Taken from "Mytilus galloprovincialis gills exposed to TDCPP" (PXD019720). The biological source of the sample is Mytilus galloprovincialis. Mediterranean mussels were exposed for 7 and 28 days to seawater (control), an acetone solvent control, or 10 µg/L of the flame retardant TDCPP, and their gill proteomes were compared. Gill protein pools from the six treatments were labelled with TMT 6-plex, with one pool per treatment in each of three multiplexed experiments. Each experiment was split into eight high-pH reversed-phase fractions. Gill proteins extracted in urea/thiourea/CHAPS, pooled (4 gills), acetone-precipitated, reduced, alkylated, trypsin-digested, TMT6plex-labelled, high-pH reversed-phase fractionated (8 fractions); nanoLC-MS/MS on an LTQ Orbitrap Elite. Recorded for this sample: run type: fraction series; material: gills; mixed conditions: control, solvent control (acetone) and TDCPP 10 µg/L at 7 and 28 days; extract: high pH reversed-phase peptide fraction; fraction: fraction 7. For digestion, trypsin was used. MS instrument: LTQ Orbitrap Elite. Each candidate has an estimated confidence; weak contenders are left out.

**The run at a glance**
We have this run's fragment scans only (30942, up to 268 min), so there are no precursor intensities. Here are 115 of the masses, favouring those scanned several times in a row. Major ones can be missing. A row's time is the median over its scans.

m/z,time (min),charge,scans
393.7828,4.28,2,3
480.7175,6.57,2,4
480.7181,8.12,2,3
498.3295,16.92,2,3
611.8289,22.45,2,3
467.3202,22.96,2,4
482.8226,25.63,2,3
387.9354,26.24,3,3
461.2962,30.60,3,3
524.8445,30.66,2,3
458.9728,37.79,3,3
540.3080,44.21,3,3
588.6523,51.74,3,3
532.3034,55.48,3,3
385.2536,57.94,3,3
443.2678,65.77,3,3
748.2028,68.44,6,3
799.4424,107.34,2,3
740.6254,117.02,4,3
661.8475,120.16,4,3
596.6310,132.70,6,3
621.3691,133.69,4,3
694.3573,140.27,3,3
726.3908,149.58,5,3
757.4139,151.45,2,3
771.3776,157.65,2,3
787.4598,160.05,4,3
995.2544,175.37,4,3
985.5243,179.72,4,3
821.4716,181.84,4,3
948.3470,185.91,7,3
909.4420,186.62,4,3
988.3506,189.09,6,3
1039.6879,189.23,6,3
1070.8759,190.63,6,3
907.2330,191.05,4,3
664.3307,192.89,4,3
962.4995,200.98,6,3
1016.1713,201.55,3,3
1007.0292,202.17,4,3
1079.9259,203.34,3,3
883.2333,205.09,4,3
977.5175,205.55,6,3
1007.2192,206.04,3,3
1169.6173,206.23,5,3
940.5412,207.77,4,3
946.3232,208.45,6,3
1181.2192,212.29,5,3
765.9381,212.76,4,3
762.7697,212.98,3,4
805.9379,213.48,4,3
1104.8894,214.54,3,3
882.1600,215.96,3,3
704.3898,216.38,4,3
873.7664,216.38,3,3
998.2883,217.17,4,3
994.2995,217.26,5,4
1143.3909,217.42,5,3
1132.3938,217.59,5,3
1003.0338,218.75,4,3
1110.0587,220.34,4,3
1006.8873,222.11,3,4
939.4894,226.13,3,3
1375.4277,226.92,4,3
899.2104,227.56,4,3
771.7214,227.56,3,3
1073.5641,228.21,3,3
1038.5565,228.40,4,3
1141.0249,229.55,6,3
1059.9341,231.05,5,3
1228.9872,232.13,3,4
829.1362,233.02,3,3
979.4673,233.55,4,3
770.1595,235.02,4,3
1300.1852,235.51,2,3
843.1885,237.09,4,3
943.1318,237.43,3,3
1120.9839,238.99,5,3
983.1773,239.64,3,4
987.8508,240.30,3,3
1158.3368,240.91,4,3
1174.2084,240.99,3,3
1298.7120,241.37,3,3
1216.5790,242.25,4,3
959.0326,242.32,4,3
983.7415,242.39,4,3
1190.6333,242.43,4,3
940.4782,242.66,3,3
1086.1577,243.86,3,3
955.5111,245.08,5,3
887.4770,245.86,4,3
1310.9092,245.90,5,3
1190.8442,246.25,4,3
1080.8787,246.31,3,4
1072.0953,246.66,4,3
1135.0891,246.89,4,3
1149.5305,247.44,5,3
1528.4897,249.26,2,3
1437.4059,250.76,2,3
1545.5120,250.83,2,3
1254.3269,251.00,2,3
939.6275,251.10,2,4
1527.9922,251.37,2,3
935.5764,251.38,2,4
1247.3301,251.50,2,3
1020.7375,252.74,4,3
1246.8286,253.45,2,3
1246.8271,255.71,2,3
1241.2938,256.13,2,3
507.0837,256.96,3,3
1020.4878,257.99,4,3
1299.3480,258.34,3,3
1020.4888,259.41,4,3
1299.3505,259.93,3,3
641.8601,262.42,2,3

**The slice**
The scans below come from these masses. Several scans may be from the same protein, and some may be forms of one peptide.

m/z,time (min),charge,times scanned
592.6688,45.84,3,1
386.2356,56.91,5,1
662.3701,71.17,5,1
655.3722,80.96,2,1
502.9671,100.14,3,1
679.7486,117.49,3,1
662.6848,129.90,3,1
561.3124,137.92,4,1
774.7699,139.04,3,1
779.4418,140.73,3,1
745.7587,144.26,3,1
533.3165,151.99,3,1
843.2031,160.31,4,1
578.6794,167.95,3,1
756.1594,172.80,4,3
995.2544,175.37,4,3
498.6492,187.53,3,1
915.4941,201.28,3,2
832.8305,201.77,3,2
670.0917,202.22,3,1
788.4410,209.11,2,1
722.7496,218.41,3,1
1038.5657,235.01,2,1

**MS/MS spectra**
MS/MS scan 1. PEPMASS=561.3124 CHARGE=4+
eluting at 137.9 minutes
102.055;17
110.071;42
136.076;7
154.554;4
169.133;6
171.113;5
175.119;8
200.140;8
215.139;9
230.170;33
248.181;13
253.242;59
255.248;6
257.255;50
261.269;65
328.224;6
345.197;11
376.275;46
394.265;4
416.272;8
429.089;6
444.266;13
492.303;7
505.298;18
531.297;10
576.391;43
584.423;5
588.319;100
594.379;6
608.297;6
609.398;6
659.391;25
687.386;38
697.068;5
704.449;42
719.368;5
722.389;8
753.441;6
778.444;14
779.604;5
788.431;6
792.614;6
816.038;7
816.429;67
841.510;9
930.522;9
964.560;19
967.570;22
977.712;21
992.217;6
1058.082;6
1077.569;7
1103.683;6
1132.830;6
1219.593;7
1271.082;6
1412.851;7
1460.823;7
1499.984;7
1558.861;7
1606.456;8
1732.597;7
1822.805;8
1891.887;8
Plausible peptides:
#1 [TMT6plex]-DVSGVELLMNNHQSLK[TMT6plex] [0.99]
Fragment ions: immonium E = 102.055, immonium H = 110.071, whole tag = 230.170, b1 = 345.197, y1 = 376.275, a2 = 416.272, b2 = 444.266, b3 = 531.297, y3 = 576.391, b4 = 588.319, a5 = 659.391, b5 = 687.386, y4 = 704.449, a6 = 788.431, b6 = 816.429, y5 = 841.510

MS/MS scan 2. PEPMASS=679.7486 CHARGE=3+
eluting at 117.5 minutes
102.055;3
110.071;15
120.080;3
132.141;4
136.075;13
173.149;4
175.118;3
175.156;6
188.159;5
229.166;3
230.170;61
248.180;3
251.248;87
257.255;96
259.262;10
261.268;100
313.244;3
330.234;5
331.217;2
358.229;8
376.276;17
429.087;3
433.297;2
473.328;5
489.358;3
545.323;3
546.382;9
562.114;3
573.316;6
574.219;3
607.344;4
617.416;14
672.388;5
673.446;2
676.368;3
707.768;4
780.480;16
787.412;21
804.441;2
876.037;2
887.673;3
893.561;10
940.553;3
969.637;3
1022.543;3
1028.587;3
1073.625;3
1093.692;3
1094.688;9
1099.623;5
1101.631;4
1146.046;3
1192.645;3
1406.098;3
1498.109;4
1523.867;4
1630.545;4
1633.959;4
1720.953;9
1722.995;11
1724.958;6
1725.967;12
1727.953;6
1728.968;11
Plausible peptides:
#1 [TMT6plex]-QSQVDK[TMT6plex]LYAGLK[TMT6plex] [0.99]
Fragment ions: immonium Y = 136.075, whole tag = 230.170, a1 = 330.234, b1 = 358.229, y1 = 376.276, y2 = 489.358, a3 = 545.323, y3 = 546.382, b3 = 573.316, y4 = 617.416, b4 = 672.388, y5 = 780.480, b5 = 787.412, y6 = 893.561

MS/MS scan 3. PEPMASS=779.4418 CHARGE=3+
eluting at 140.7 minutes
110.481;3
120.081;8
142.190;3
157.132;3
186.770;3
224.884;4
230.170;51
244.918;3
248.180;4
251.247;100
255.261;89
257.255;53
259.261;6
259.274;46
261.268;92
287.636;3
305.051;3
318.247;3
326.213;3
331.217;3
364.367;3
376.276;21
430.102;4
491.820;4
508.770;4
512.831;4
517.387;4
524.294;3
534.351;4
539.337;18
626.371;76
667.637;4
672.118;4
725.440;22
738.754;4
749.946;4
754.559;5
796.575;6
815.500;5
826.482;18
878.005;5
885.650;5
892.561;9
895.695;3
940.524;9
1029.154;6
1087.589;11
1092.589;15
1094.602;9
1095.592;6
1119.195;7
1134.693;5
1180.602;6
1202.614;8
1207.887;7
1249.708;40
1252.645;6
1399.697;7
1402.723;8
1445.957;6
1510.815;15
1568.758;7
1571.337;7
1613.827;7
Plausible peptides:
#1 [TMT6plex]-TK[TMT6plex]FGIEDFNTVSYK[TMT6plex] [0.99]
Fragment ions: immonium F = 120.081, whole tag = 230.170, b1 = 331.217, y1 = 376.276, y2 = 539.337, y3 = 626.371, y4 = 725.440, y5 = 826.482, b4 = 892.561, y6 = 940.524, y7 = 1087.589, b6 = 1134.693, y8 = 1202.614, b7 = 1249.708, b9 = 1510.815

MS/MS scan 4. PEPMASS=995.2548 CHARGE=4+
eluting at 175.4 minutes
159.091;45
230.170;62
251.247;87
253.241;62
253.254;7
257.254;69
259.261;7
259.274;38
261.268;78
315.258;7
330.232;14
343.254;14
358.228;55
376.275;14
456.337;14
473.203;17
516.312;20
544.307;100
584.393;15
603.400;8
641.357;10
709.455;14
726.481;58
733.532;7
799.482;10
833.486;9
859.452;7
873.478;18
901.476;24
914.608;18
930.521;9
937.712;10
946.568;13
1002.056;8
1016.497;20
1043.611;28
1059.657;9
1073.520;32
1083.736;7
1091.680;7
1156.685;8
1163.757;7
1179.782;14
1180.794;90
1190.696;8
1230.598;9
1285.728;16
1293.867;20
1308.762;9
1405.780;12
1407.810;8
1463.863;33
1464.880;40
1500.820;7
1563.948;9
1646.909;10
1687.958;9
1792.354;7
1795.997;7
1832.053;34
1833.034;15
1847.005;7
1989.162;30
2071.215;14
Plausible peptides:
#1 [TMT6plex]-QWPPYN[Deamidated]GWGSEEDSLC[Carbamidomethyl]SC[Carbamidomethyl]MGLLPK[TMT6plex]PPK[TMT6plex]R [0.90]
Fragment ions: immonium W = 159.091, whole tag = 230.170, a1 = 330.232, b1 = 358.228, PPYN[Deamidated] internal = 473.203, a2 = 516.312, b2 = 544.307, b3 = 641.357, y4-NH3 = 709.455, y4 = 726.481, a5 = 873.478, b5 = 901.476, b6 = 1016.497, b7 = 1073.520, y5 = 1083.736, y6-NH3 = 1163.757, y6 = 1180.794, y7 = 1293.867

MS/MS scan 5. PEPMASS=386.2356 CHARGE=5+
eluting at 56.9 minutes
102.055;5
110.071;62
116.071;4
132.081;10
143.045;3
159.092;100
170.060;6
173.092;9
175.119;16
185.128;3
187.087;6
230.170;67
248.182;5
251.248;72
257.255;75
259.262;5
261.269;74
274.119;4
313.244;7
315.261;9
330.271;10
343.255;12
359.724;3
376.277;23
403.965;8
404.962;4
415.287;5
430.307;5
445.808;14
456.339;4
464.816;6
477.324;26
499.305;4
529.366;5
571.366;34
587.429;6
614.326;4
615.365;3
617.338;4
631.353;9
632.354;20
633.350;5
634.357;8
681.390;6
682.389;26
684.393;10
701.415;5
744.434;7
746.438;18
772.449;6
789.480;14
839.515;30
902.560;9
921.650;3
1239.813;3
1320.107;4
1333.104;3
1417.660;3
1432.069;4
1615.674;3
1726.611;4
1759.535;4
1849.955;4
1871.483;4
Plausible peptides:
#1 [TMT6plex]-K[TMT6plex]HDWIAEGK[TMT6plex]R [0.99]
Fragment ions: immonium E = 102.055, immonium H = 110.071, immonium W = 159.092, y1 = 175.119, whole tag = 230.170, y4 2+ = 359.724, b1 = 587.429, AEGK[TMT6plex] internal = 615.365, y4-NH3 = 701.415, y5-NH3 = 772.449, y5 = 789.480, b3 = 839.515, y6 = 902.560

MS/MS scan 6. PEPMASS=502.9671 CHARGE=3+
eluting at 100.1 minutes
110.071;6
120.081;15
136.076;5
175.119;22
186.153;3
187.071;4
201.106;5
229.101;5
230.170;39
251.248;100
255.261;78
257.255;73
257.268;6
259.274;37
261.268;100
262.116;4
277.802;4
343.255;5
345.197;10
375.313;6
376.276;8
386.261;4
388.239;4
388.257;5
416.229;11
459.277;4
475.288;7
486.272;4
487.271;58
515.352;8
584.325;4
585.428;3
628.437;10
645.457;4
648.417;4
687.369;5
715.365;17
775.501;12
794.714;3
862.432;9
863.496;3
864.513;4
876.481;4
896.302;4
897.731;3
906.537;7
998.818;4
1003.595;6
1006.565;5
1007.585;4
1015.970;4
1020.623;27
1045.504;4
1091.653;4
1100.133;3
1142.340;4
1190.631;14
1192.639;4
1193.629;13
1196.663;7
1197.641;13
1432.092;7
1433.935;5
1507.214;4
Plausible peptides:
#1 [TMT6plex]-DAAPMFLK[TMT6plex]R [0.99]
Fragment ions: immonium F = 120.081, y1 = 175.119, whole tag = 230.170, b1 = 345.197, a2 = 388.239, y4-NH3 2+ = 388.257, b2 = 416.229, a3 = 459.277, b3 = 487.271, y2-NH3 = 515.352, b4 = 584.325, y3-NH3 = 628.437, y3 = 645.457, a5 = 687.369, b5 = 715.365, y4-NH3 = 775.501, b6 = 862.432, y5-NH3 = 906.537, y6-NH3 = 1003.595, y6 = 1020.623, y7 = 1091.653

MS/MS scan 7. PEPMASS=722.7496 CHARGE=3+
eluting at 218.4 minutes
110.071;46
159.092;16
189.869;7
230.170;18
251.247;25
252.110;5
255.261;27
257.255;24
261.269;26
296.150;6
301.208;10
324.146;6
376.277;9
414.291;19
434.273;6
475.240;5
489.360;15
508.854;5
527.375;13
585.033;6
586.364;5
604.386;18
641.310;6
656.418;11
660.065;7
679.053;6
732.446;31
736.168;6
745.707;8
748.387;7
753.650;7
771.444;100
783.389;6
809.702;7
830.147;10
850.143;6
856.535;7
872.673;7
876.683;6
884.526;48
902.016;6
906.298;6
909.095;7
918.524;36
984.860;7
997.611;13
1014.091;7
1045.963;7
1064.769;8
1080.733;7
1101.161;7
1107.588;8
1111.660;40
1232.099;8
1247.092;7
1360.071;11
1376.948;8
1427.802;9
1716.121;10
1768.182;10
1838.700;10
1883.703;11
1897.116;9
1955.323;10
Plausible peptides:
#1 [TMT6plex]-ALIEDLLNHWQDLK[TMT6plex] [0.99]
Fragment ions: immonium H = 110.071, immonium W = 159.092, whole tag = 230.170, NH internal = 252.110, HW-CO internal = 296.150, b1 = 301.208, HW internal = 324.146, y1 = 376.277, b2 = 414.291, y2 = 489.360, b3 = 527.375, y3 = 604.386, b4 = 656.418, y4 = 732.446, b5 = 771.444, a6 = 856.535, b6 = 884.526, y5 = 918.524, b7 = 997.611, b8 = 1111.660

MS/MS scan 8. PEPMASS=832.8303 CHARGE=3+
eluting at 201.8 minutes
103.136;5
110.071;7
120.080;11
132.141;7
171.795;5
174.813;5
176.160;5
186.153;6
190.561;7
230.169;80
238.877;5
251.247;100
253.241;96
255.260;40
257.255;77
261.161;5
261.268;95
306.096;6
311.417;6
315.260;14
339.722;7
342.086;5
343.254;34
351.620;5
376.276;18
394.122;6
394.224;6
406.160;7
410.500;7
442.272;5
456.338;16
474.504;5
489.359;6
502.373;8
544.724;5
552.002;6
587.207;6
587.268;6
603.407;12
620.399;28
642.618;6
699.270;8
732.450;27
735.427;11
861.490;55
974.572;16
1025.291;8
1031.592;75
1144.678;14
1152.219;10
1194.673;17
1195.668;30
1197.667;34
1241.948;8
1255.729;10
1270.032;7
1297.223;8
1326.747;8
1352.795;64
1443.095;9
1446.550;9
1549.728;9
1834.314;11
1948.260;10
Plausible peptides:
#1 [TMT6plex]-LIFEELGIPYK[TMT6plex]DMIK[TMT6plex] [0.99]
Fragment ions: immonium F = 120.080, whole tag = 230.169, a1 = 315.260, b1 = 343.254, y1 = 376.276, FEE internal = 406.160, b2 = 456.338, y2 = 489.359, b3 = 603.407, y3 = 620.399, b4 = 732.450, y4 = 735.427, b5 = 861.490, b6 = 974.572, b7 = 1031.592, b8 = 1144.678, y7 = 1352.795

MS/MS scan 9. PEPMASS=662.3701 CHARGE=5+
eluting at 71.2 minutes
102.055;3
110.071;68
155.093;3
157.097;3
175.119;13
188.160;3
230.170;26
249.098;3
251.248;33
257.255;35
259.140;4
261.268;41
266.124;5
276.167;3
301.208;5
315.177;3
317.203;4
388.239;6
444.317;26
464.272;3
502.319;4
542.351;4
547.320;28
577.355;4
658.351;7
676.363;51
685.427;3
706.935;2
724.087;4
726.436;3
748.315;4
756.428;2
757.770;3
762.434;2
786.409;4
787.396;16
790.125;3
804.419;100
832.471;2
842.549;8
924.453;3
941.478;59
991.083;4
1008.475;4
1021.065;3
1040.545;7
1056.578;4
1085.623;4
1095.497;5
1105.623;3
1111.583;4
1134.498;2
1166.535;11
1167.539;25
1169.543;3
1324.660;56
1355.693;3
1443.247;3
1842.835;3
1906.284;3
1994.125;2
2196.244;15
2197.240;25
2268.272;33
Plausible peptides:
#1 [TMT6plex]-ASPK[TMT6plex]PSPSK[TMT6plex]PSASASEAVHQEGTLTR [0.90]
Fragment ions: immonium E = 102.055, immonium H = 110.071, y1 = 175.119, whole tag = 230.170, y2-NH3 = 259.140, HQ internal = 266.124, y2 = 276.167, b1 = 301.208, b2 = 388.239, SPK[TMT6plex] internal = 542.351, y5 = 547.320, y6-H2O = 658.351, y6 = 676.363, PSPSK[TMT6plex] internal = 726.436, y7-H2O = 786.409, y7-NH3 = 787.396, y7 = 804.419, b4 = 842.549, y8-NH3 = 924.453, y8 = 941.478, b14 2+ = 991.083, y9 = 1040.545, y10 = 1111.583, b16 = 2197.240, b17 = 2268.272

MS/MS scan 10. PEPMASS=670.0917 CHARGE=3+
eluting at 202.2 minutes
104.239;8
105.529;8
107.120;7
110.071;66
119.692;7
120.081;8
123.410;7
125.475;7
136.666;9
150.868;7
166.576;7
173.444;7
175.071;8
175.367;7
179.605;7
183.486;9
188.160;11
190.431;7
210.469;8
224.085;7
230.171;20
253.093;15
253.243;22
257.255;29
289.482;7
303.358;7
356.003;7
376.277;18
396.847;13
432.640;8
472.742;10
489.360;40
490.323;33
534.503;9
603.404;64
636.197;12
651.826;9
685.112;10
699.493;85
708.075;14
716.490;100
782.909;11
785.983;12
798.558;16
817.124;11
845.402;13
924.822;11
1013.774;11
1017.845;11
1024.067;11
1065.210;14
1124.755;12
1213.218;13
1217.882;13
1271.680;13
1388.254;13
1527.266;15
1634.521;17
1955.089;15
Plausible peptides:
#1 [TMT6plex]-IFLIHDLEVPLLK[TMT6plex] [0.99]
Fragment ions: immonium H = 110.071, immonium F = 120.081, whole tag = 230.171, HD internal = 253.093, y1 = 376.277, y2 = 489.360, b2 = 490.323, b3 = 603.404, y4 = 699.493, b4 = 716.490, y5 = 798.558

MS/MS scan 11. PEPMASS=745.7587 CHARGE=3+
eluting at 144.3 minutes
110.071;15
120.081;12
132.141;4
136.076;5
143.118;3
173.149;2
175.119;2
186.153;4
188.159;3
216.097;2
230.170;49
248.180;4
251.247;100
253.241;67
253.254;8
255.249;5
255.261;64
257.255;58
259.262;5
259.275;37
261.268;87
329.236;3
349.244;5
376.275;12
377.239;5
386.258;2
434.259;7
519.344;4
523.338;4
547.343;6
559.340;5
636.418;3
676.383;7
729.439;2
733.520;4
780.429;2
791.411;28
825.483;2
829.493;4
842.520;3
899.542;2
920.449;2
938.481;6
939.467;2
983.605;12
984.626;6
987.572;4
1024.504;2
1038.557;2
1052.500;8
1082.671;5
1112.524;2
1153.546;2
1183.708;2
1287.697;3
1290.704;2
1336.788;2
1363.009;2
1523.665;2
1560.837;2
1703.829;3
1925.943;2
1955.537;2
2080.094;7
Plausible peptides:
#1 [TMT6plex]-FGIEDFNTVSYK[TMT6plex]K[TMT6plex] [0.90]
Fragment ions: immonium F = 120.081, immonium Y = 136.076, whole tag = 230.170, a1 = 349.244, y1 = 376.275, b1 = 377.239, b2 = 434.259, a3 = 519.344, b3 = 547.343, b4 = 676.383, b5 = 791.411, b6 = 938.481

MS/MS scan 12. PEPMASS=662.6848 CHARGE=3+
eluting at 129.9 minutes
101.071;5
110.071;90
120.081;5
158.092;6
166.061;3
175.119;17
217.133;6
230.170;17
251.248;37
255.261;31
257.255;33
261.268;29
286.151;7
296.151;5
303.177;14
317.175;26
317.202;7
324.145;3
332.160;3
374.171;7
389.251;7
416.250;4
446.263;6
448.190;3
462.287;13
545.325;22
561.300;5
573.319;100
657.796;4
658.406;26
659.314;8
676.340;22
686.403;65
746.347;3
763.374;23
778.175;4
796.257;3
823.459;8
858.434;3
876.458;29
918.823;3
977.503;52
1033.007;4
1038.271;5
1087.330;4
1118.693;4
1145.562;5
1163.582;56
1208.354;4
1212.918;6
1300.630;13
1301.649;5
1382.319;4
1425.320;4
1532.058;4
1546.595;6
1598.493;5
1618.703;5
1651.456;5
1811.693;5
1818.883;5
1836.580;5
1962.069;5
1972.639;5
Plausible peptides:
#1 [TMT6plex]-SQQIHWTLSPFEQR [0.99]
Fragment ions: immonium Q = 101.071, immonium H = 110.071, immonium F = 120.081, y1-NH3 = 158.092, y1 = 175.119, whole tag = 230.170, y2-NH3 = 286.151, HW-CO internal = 296.151, y2 = 303.177, b1 = 317.202, HW internal = 324.145, SPF internal = 332.160, PFE internal = 374.171, a3 = 545.325, b3 = 573.319, a4 = 658.406, y5-NH3 = 659.314, y5 = 676.340, b4 = 686.403, y6-NH3 = 746.347, y6 = 763.374, b5 = 823.459, y7 = 876.458, y8 = 977.503, y9-H2O = 1145.562, y9 = 1163.582, y10 = 1300.630

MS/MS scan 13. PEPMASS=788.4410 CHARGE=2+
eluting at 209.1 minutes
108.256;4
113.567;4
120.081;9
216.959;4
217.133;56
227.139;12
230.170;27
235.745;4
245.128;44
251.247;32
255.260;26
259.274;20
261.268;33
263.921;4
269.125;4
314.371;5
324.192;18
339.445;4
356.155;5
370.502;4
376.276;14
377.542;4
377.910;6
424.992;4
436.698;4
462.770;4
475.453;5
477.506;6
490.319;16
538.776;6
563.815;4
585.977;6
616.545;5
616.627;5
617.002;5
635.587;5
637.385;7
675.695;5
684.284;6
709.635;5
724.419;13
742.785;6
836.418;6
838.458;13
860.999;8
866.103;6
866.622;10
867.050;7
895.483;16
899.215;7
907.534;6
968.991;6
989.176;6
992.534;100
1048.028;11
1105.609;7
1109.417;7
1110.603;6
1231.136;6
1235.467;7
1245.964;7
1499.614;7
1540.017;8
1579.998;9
Plausible peptides:
#1 [Acetyl]-ALPFLPGNSFNK[TMT6plex] [0.99]
Fragment ions: immonium F = 120.081, b2 = 227.139, whole tag = 230.170, PGN internal = 269.125, b3 = 324.192, PGNS internal = 356.155, y1 = 376.276, y2 = 490.319, y3 = 637.385, y4 = 724.419, y5 = 838.458, y6 = 895.483, y7 = 992.534, y8 = 1105.609

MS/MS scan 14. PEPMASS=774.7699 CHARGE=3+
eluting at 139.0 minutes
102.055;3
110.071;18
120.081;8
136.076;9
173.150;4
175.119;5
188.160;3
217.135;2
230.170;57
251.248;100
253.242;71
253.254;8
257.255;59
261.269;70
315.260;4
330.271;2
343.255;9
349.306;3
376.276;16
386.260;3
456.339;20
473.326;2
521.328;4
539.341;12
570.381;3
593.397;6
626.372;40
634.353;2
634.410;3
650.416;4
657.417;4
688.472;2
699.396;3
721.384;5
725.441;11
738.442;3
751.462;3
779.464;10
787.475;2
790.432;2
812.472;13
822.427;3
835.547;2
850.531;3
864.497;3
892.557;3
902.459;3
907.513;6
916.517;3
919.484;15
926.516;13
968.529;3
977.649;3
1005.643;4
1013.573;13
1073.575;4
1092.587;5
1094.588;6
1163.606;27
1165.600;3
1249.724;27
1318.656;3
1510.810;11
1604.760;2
Plausible peptides:
#1 [TMT6plex]-TK[TMT6plex]FGIEDFNSVSYK[TMT6plex] [0.99]
Fragment ions: immonium E = 102.055, immonium F = 120.081, immonium Y = 136.076, whole tag = 230.170, y1 = 376.276, y2-H2O = 521.328, y2 = 539.341, y3 = 626.372, b2 = 688.472, y4 = 725.441, b10-H2O 2+ = 790.432, y5 = 812.472, b3 = 835.547, b4 = 892.557, y6 = 926.516, a5 = 977.649, b5 = 1005.643, y7 = 1073.575, b7 = 1249.724, b9 = 1510.810

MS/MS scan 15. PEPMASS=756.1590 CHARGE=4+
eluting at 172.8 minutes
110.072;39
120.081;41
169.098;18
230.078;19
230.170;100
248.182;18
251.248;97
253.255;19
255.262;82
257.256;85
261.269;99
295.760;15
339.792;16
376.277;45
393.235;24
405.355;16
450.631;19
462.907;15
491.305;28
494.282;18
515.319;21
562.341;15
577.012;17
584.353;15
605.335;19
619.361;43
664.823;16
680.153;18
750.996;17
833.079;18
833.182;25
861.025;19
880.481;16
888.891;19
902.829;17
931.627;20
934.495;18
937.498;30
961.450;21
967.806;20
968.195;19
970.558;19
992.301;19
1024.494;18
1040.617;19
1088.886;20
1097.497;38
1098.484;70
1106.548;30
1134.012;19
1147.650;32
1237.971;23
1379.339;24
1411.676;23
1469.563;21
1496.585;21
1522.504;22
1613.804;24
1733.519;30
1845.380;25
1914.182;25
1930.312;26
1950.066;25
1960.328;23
Plausible peptides:
#1 [TMT6plex]-HTHLESVLQIGNDLINAGNFGADK[TMT6plex] [0.90]
Fragment ions: immonium H = 110.072, immonium F = 120.081, whole tag = 230.170, y1 = 376.277, y2 = 491.305, y3 = 562.341, b3 = 605.335, y4 = 619.361, y6 = 880.481, b6 = 934.495, y7 = 937.498

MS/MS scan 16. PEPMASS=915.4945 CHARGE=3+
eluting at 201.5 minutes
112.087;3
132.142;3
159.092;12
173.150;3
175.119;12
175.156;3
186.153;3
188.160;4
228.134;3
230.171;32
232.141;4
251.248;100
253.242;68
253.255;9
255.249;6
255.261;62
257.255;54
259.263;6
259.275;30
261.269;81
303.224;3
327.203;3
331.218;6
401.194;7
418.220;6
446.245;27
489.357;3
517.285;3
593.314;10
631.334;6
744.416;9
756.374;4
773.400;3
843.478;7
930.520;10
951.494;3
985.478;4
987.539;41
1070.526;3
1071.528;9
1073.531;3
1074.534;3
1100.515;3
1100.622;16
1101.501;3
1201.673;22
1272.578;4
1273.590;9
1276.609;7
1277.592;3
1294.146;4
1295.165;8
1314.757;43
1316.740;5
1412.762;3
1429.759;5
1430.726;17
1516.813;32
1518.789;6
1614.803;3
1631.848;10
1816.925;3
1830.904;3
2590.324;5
Plausible peptides:
#1 [TMT6plex]-TDFYK[TMT6plex]DSDLTLGSVLNVWGR [0.99]
Fragment ions: immonium R-NH3 = 112.087, immonium W = 159.092, y1 = 175.119, whole tag = 230.171, y2 = 232.141, a1 = 303.224, VLN internal = 327.203, b1 = 331.218, y3-NH3 = 401.194, y3 = 418.220, b2 = 446.245, y4 = 517.285, b3 = 593.314, y5 = 631.334, y6 = 744.416, b4 = 756.374, y7 = 843.478, y8 = 930.520, b13 2+ = 951.494, y9 = 987.539, y10 = 1100.622, y11 = 1201.673, y12 = 1314.757, y13-NH3 = 1412.762, b8 = 1430.726, y14 = 1516.813, y15-NH3 = 1614.803, y15 = 1631.848

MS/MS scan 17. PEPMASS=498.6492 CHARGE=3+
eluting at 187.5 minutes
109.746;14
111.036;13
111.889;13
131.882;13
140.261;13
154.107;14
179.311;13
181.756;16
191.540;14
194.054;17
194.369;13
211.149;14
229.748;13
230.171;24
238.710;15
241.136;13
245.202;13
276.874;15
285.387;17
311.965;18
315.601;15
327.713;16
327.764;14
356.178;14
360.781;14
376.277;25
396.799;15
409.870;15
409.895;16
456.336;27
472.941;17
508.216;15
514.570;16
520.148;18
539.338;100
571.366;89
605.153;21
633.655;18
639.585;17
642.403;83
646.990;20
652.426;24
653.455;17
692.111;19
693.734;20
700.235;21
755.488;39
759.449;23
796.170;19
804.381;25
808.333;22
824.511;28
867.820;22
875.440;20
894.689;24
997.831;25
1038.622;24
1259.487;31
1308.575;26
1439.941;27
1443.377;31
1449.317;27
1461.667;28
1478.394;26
Plausible peptides:
#1 [TMT6plex]-LLDALSLYK[TMT6plex] [0.99]
Fragment ions: whole tag = 230.171, y1 = 376.277, b2 = 456.336, y2 = 539.338, b3 = 571.366, b4 = 642.403, y3 = 652.426, b5 = 755.488, b6-H2O = 824.511

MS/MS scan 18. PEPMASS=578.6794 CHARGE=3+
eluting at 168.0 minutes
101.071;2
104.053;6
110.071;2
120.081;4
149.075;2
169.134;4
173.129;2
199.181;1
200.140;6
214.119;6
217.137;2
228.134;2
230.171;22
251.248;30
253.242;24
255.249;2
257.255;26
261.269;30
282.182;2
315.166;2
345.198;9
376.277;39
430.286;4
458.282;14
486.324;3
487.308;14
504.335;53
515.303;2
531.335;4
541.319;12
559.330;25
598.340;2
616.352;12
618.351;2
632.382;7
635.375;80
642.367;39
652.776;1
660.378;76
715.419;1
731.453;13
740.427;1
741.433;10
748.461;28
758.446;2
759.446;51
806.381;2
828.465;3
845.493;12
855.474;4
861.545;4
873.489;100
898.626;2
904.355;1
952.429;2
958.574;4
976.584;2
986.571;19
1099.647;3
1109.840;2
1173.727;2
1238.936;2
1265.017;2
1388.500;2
Plausible peptides:
#1 [TMT6plex]-DLTTVNLLMQK[TMT6plex] [0.99]
Fragment ions: immonium Q = 101.071, immonium M = 104.053, NL-CO internal = 200.140, VN internal = 214.119, NL internal = 228.134, whole tag = 230.171, TVN internal = 315.166, b1 = 345.198, y1 = 376.277, a2 = 430.286, b2 = 458.282, y2-H2O = 486.324, y2-NH3 = 487.308, y2 = 504.335, a3 = 531.335, b3-H2O = 541.319, b3 = 559.330, y3-NH3 = 618.351, a4 = 632.382, y3 = 635.375, b4-H2O = 642.367, b4 = 660.378, a5 = 731.453, b5-H2O = 741.433, y4 = 748.461, b5 = 759.446, a6 = 845.493, b6-H2O = 855.474, y5 = 861.545, b6 = 873.489, a7 = 958.574, b7 = 986.571

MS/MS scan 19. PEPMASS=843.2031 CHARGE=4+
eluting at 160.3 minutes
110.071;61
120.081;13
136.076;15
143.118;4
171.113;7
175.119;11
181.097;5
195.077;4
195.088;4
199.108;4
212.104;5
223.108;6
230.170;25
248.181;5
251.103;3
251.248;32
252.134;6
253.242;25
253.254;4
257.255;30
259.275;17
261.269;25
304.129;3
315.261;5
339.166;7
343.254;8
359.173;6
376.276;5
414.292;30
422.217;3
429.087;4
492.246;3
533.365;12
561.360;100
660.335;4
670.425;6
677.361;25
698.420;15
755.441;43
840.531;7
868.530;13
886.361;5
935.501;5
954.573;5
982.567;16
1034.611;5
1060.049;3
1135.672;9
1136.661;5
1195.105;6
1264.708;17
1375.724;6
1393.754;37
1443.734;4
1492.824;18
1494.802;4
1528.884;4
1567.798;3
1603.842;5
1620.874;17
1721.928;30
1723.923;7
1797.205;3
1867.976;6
Plausible peptides:
#1 [TMT6plex]-LAFHGINPTASYFTQVEETK[TMT6plex]PYIER [0.99]
Fragment ions: immonium H = 110.071, immonium F = 120.081, immonium Y = 136.076, GI-CO internal = 143.118, GI internal = 171.113, y1 = 175.119, PT-H2O internal = 181.097, HG internal = 195.088, PT internal = 199.108, NP internal = 212.104, SY-CO internal = 223.108, whole tag = 230.170, SY internal = 251.103, a1 = 315.261, b1 = 343.254, b2 = 414.292, HGIN internal = 422.217, a3 = 533.365, b3 = 561.360, y5-NH3 = 660.335, a4 = 670.425, y5 = 677.361, b4 = 698.420, b5 = 755.441, a6 = 840.531, b6 = 868.530, a7 = 954.573, b7 = 982.567, y6 = 1034.611, y15 2+ = 1060.049, y7 = 1135.672, y8 = 1264.708, y9 = 1393.754, y10 = 1492.824, y11-NH3 = 1603.842, y11 = 1620.874, y12 = 1721.928

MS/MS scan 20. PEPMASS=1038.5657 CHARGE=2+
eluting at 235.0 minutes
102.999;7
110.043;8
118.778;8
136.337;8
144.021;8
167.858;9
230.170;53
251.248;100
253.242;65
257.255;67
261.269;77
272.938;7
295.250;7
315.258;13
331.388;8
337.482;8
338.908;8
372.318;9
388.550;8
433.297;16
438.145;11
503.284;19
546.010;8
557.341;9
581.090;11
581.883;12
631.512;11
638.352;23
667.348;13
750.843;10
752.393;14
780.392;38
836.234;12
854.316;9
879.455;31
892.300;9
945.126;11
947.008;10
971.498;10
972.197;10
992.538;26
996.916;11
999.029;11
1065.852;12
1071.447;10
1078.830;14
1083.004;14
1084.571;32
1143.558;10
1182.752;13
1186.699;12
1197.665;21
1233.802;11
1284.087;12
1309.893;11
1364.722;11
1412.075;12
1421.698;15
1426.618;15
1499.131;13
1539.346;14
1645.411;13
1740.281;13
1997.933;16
Plausible peptides:
#1 [TMT6plex]-IC[Carbamidomethyl]YNVLLEDFFGK[TMT6plex] [0.99]
Fragment ions: whole tag = 230.170, a1 = 315.258, y2 = 433.297, C[Carbamidomethyl]YN internal = 438.145, b2 = 503.284, a3 = 638.352, a4 = 752.393, b4 = 780.392, b5 = 879.455, y6 = 971.498, b6 = 992.538, y7 = 1084.571, y8 = 1197.665

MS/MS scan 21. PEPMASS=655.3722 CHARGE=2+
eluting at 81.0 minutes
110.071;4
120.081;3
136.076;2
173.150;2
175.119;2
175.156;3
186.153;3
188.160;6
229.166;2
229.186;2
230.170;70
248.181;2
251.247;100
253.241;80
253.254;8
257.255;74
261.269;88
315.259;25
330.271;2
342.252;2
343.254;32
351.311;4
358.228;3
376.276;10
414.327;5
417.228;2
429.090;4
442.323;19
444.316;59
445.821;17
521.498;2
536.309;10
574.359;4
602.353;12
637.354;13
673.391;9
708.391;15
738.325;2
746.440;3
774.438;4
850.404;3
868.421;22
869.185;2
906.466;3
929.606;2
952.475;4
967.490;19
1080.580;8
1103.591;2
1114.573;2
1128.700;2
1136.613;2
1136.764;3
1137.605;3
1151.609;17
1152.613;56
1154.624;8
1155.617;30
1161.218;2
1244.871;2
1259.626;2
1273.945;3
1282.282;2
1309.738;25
Plausible peptides:
#1 [TMT6plex]-LVC[Carbamidomethyl]ATC[Carbamidomethyl]K[TMT6plex] [0.99]
Fragment ions: whole tag = 230.170, a1 = 315.259, b1 = 343.254, y1 = 376.276, a2 = 414.327, b2 = 442.323, y2 = 536.309, a3 = 574.359, b3 = 602.353, y3 = 637.354, b4 = 673.391, y4 = 708.391, a5 = 746.440, b5 = 774.438, y5-H2O = 850.404, y5 = 868.421, y6 = 967.490, precursor = 1309.738

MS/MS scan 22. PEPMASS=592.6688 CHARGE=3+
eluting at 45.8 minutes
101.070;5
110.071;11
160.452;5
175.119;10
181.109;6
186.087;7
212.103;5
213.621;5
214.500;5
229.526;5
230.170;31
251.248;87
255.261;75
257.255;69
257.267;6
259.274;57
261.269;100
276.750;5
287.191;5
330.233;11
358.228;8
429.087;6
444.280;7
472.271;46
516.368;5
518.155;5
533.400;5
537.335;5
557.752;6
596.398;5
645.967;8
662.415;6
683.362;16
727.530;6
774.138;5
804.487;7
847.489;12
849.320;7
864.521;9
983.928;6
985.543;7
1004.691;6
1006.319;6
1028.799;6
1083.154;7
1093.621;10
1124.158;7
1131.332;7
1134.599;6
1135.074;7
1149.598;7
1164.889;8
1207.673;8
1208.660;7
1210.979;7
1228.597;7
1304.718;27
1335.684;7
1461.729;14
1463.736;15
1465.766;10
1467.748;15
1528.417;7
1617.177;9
Plausible peptides:
#1 [TMT6plex]-GANPNTQGQFK[TMT6plex]R [0.99]
Fragment ions: immonium Q = 101.070, y1 = 175.119, whole tag = 230.170, b1 = 287.191, a2 = 330.233, b2 = 358.228, a3 = 444.280, b3 = 472.271, y3-NH3 = 662.415, b5 = 683.362, y5-NH3 = 847.489, y5 = 864.521, y7 = 1093.621, y8 = 1207.673, y9 = 1304.718

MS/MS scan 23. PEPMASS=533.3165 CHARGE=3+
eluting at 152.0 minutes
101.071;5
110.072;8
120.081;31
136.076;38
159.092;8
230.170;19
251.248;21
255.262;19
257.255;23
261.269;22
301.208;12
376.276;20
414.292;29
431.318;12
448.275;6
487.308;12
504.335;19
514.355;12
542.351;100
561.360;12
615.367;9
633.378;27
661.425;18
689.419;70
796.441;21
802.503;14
Plausible peptides:
#1 [TMT6plex]-ALQFLYEQK[TMT6plex] [0.99]
Fragment ions: immonium Q = 101.071, immonium F = 120.081, immonium Y = 136.076, whole tag = 230.170, b1 = 301.208, y1 = 376.276, b2 = 414.292, y2-NH3 = 487.308, y2 = 504.335, a3 = 514.355, b3 = 542.351, y3-H2O = 615.367, y3 = 633.378, a4 = 661.425, b4 = 689.419, y4 = 796.441, b5 = 802.503

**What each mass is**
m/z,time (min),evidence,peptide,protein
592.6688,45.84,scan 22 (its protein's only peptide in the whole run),[TMT6plex]-GANPNTQGQFK[TMT6plex]R,IQ motif and ankyrin repeat domain-containing protein (A0A8B6H684) (rests on one peptide)
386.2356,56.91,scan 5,[TMT6plex]-K[TMT6plex]HDWIAEGK[TMT6plex]R,Spectrin beta chain (A0A8B6DD73)
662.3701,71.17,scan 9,[TMT6plex]-ASPK[TMT6plex]PSPSK[TMT6plex]PSASASEAVHQEGTLTR,Spectrin beta chain (A0A8B6DD73)
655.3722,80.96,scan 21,[TMT6plex]-LVC[Carbamidomethyl]ATC[Carbamidomethyl]K[TMT6plex],RNA helicase (A0A8B6DFS3)
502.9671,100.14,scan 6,[TMT6plex]-DAAPMFLK[TMT6plex]R,EF-hand domain-containing family member C2 (A0A8B6FB46)
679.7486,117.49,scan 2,[TMT6plex]-QSQVDK[TMT6plex]LYAGLK[TMT6plex],Spectrin beta chain (A0A8B6DD73)
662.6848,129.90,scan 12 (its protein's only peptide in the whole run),[TMT6plex]-SQQIHWTLSPFEQR,Cytochrome b-c1 complex subunit 8 (A0A8B6EZJ9) (rests on one peptide)
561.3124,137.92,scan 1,[TMT6plex]-DVSGVELLMNNHQSLK[TMT6plex],Spectrin beta chain (A0A8B6DD73)
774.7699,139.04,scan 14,[TMT6plex]-TK[TMT6plex]FGIEDFNSVSYK[TMT6plex],a variant or close relative of EF-hand domain-containing family member C2 (A0A8B6FB46)
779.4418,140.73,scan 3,[TMT6plex]-TK[TMT6plex]FGIEDFNTVSYK[TMT6plex],EF-hand domain-containing family member C2 (A0A8B6FB46)
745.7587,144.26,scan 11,[TMT6plex]-FGIEDFNTVSYK[TMT6plex]K[TMT6plex],EF-hand domain-containing family member C2 (A0A8B6FB46)
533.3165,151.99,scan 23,[TMT6plex]-ALQFLYEQK[TMT6plex],Spectrin beta chain (A0A8B6DD73)
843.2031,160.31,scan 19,[TMT6plex]-LAFHGINPTASYFTQVEETK[TMT6plex]PYIER,Glutathione S-transferase (A0A8B6CJJ3)
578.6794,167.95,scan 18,[TMT6plex]-DLTTVNLLMQK[TMT6plex],Spectrin beta chain (A0A8B6DD73)
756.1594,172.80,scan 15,[TMT6plex]-HTHLESVLQIGNDLINAGNFGADK[TMT6plex],Spectrin beta chain (A0A8B6DD73)
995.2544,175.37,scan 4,[TMT6plex]-QWPPYN[Deamidated]GWGSEEDSLC[Carbamidomethyl]SC[Carbamidomethyl]MGLLPK[TMT6plex]PPK[TMT6plex]R,EF-hand domain-containing family member C2 (A0A8B6FB46)
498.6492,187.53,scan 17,[TMT6plex]-LLDALSLYK[TMT6plex],Spectrin beta chain (A0A8B6DD73)
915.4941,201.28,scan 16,[TMT6plex]-TDFYK[TMT6plex]DSDLTLGSVLNVWGR,EF-hand domain-containing family member C2 (A0A8B6FB46)
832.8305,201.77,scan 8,[TMT6plex]-LIFEELGIPYK[TMT6plex]DMIK[TMT6plex],Glutathione S-transferase (A0A8B6CJJ3)
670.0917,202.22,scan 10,[TMT6plex]-IFLIHDLEVPLLK[TMT6plex],RNA helicase (A0A8B6DFS3)
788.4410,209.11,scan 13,[Acetyl]-ALPFLPGNSFNK[TMT6plex],EF-hand domain-containing family member C2 (A0A8B6FB46)
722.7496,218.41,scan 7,[TMT6plex]-ALIEDLLNHWQDLK[TMT6plex],Spectrin beta chain (A0A8B6DD73)
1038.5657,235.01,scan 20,[TMT6plex]-IC[Carbamidomethyl]YNVLLEDFFGK[TMT6plex],EF-hand domain-containing family member C2 (A0A8B6FB46)

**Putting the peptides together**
- Scans 1, 2, 5, 7, 9, 15, 17, 18 and 23: 9 peptides of Spectrin beta chain (MGAL_10B079156, A0A8B6DD73). These scans cover residues 113-121, 690-713, 844-852, 1410-1420, 1564-1577, 1672-1683, 1941-1956 and 2223-2258 of its 2388 residues.
- Scans 3, 4, 6, 11, 13, 14, 16 and 20: 8 peptides of EF-hand domain-containing family member C2 (MGAL_10B086786, A0A8B6FB46) or of its close relatives.
- Scans 8 and 19: 2 peptides of Glutathione S-transferase (MGAL_10B047883, A0A8B6CJJ3). These scans cover residues 36-50 and 126-150 of its 244 residues.
- Scans 10 and 21: 2 peptides of RNA helicase (MGAL_10B054244, A0A8B6DFS3). These scans cover residues 844-850 and 909-921 of its 967 residues.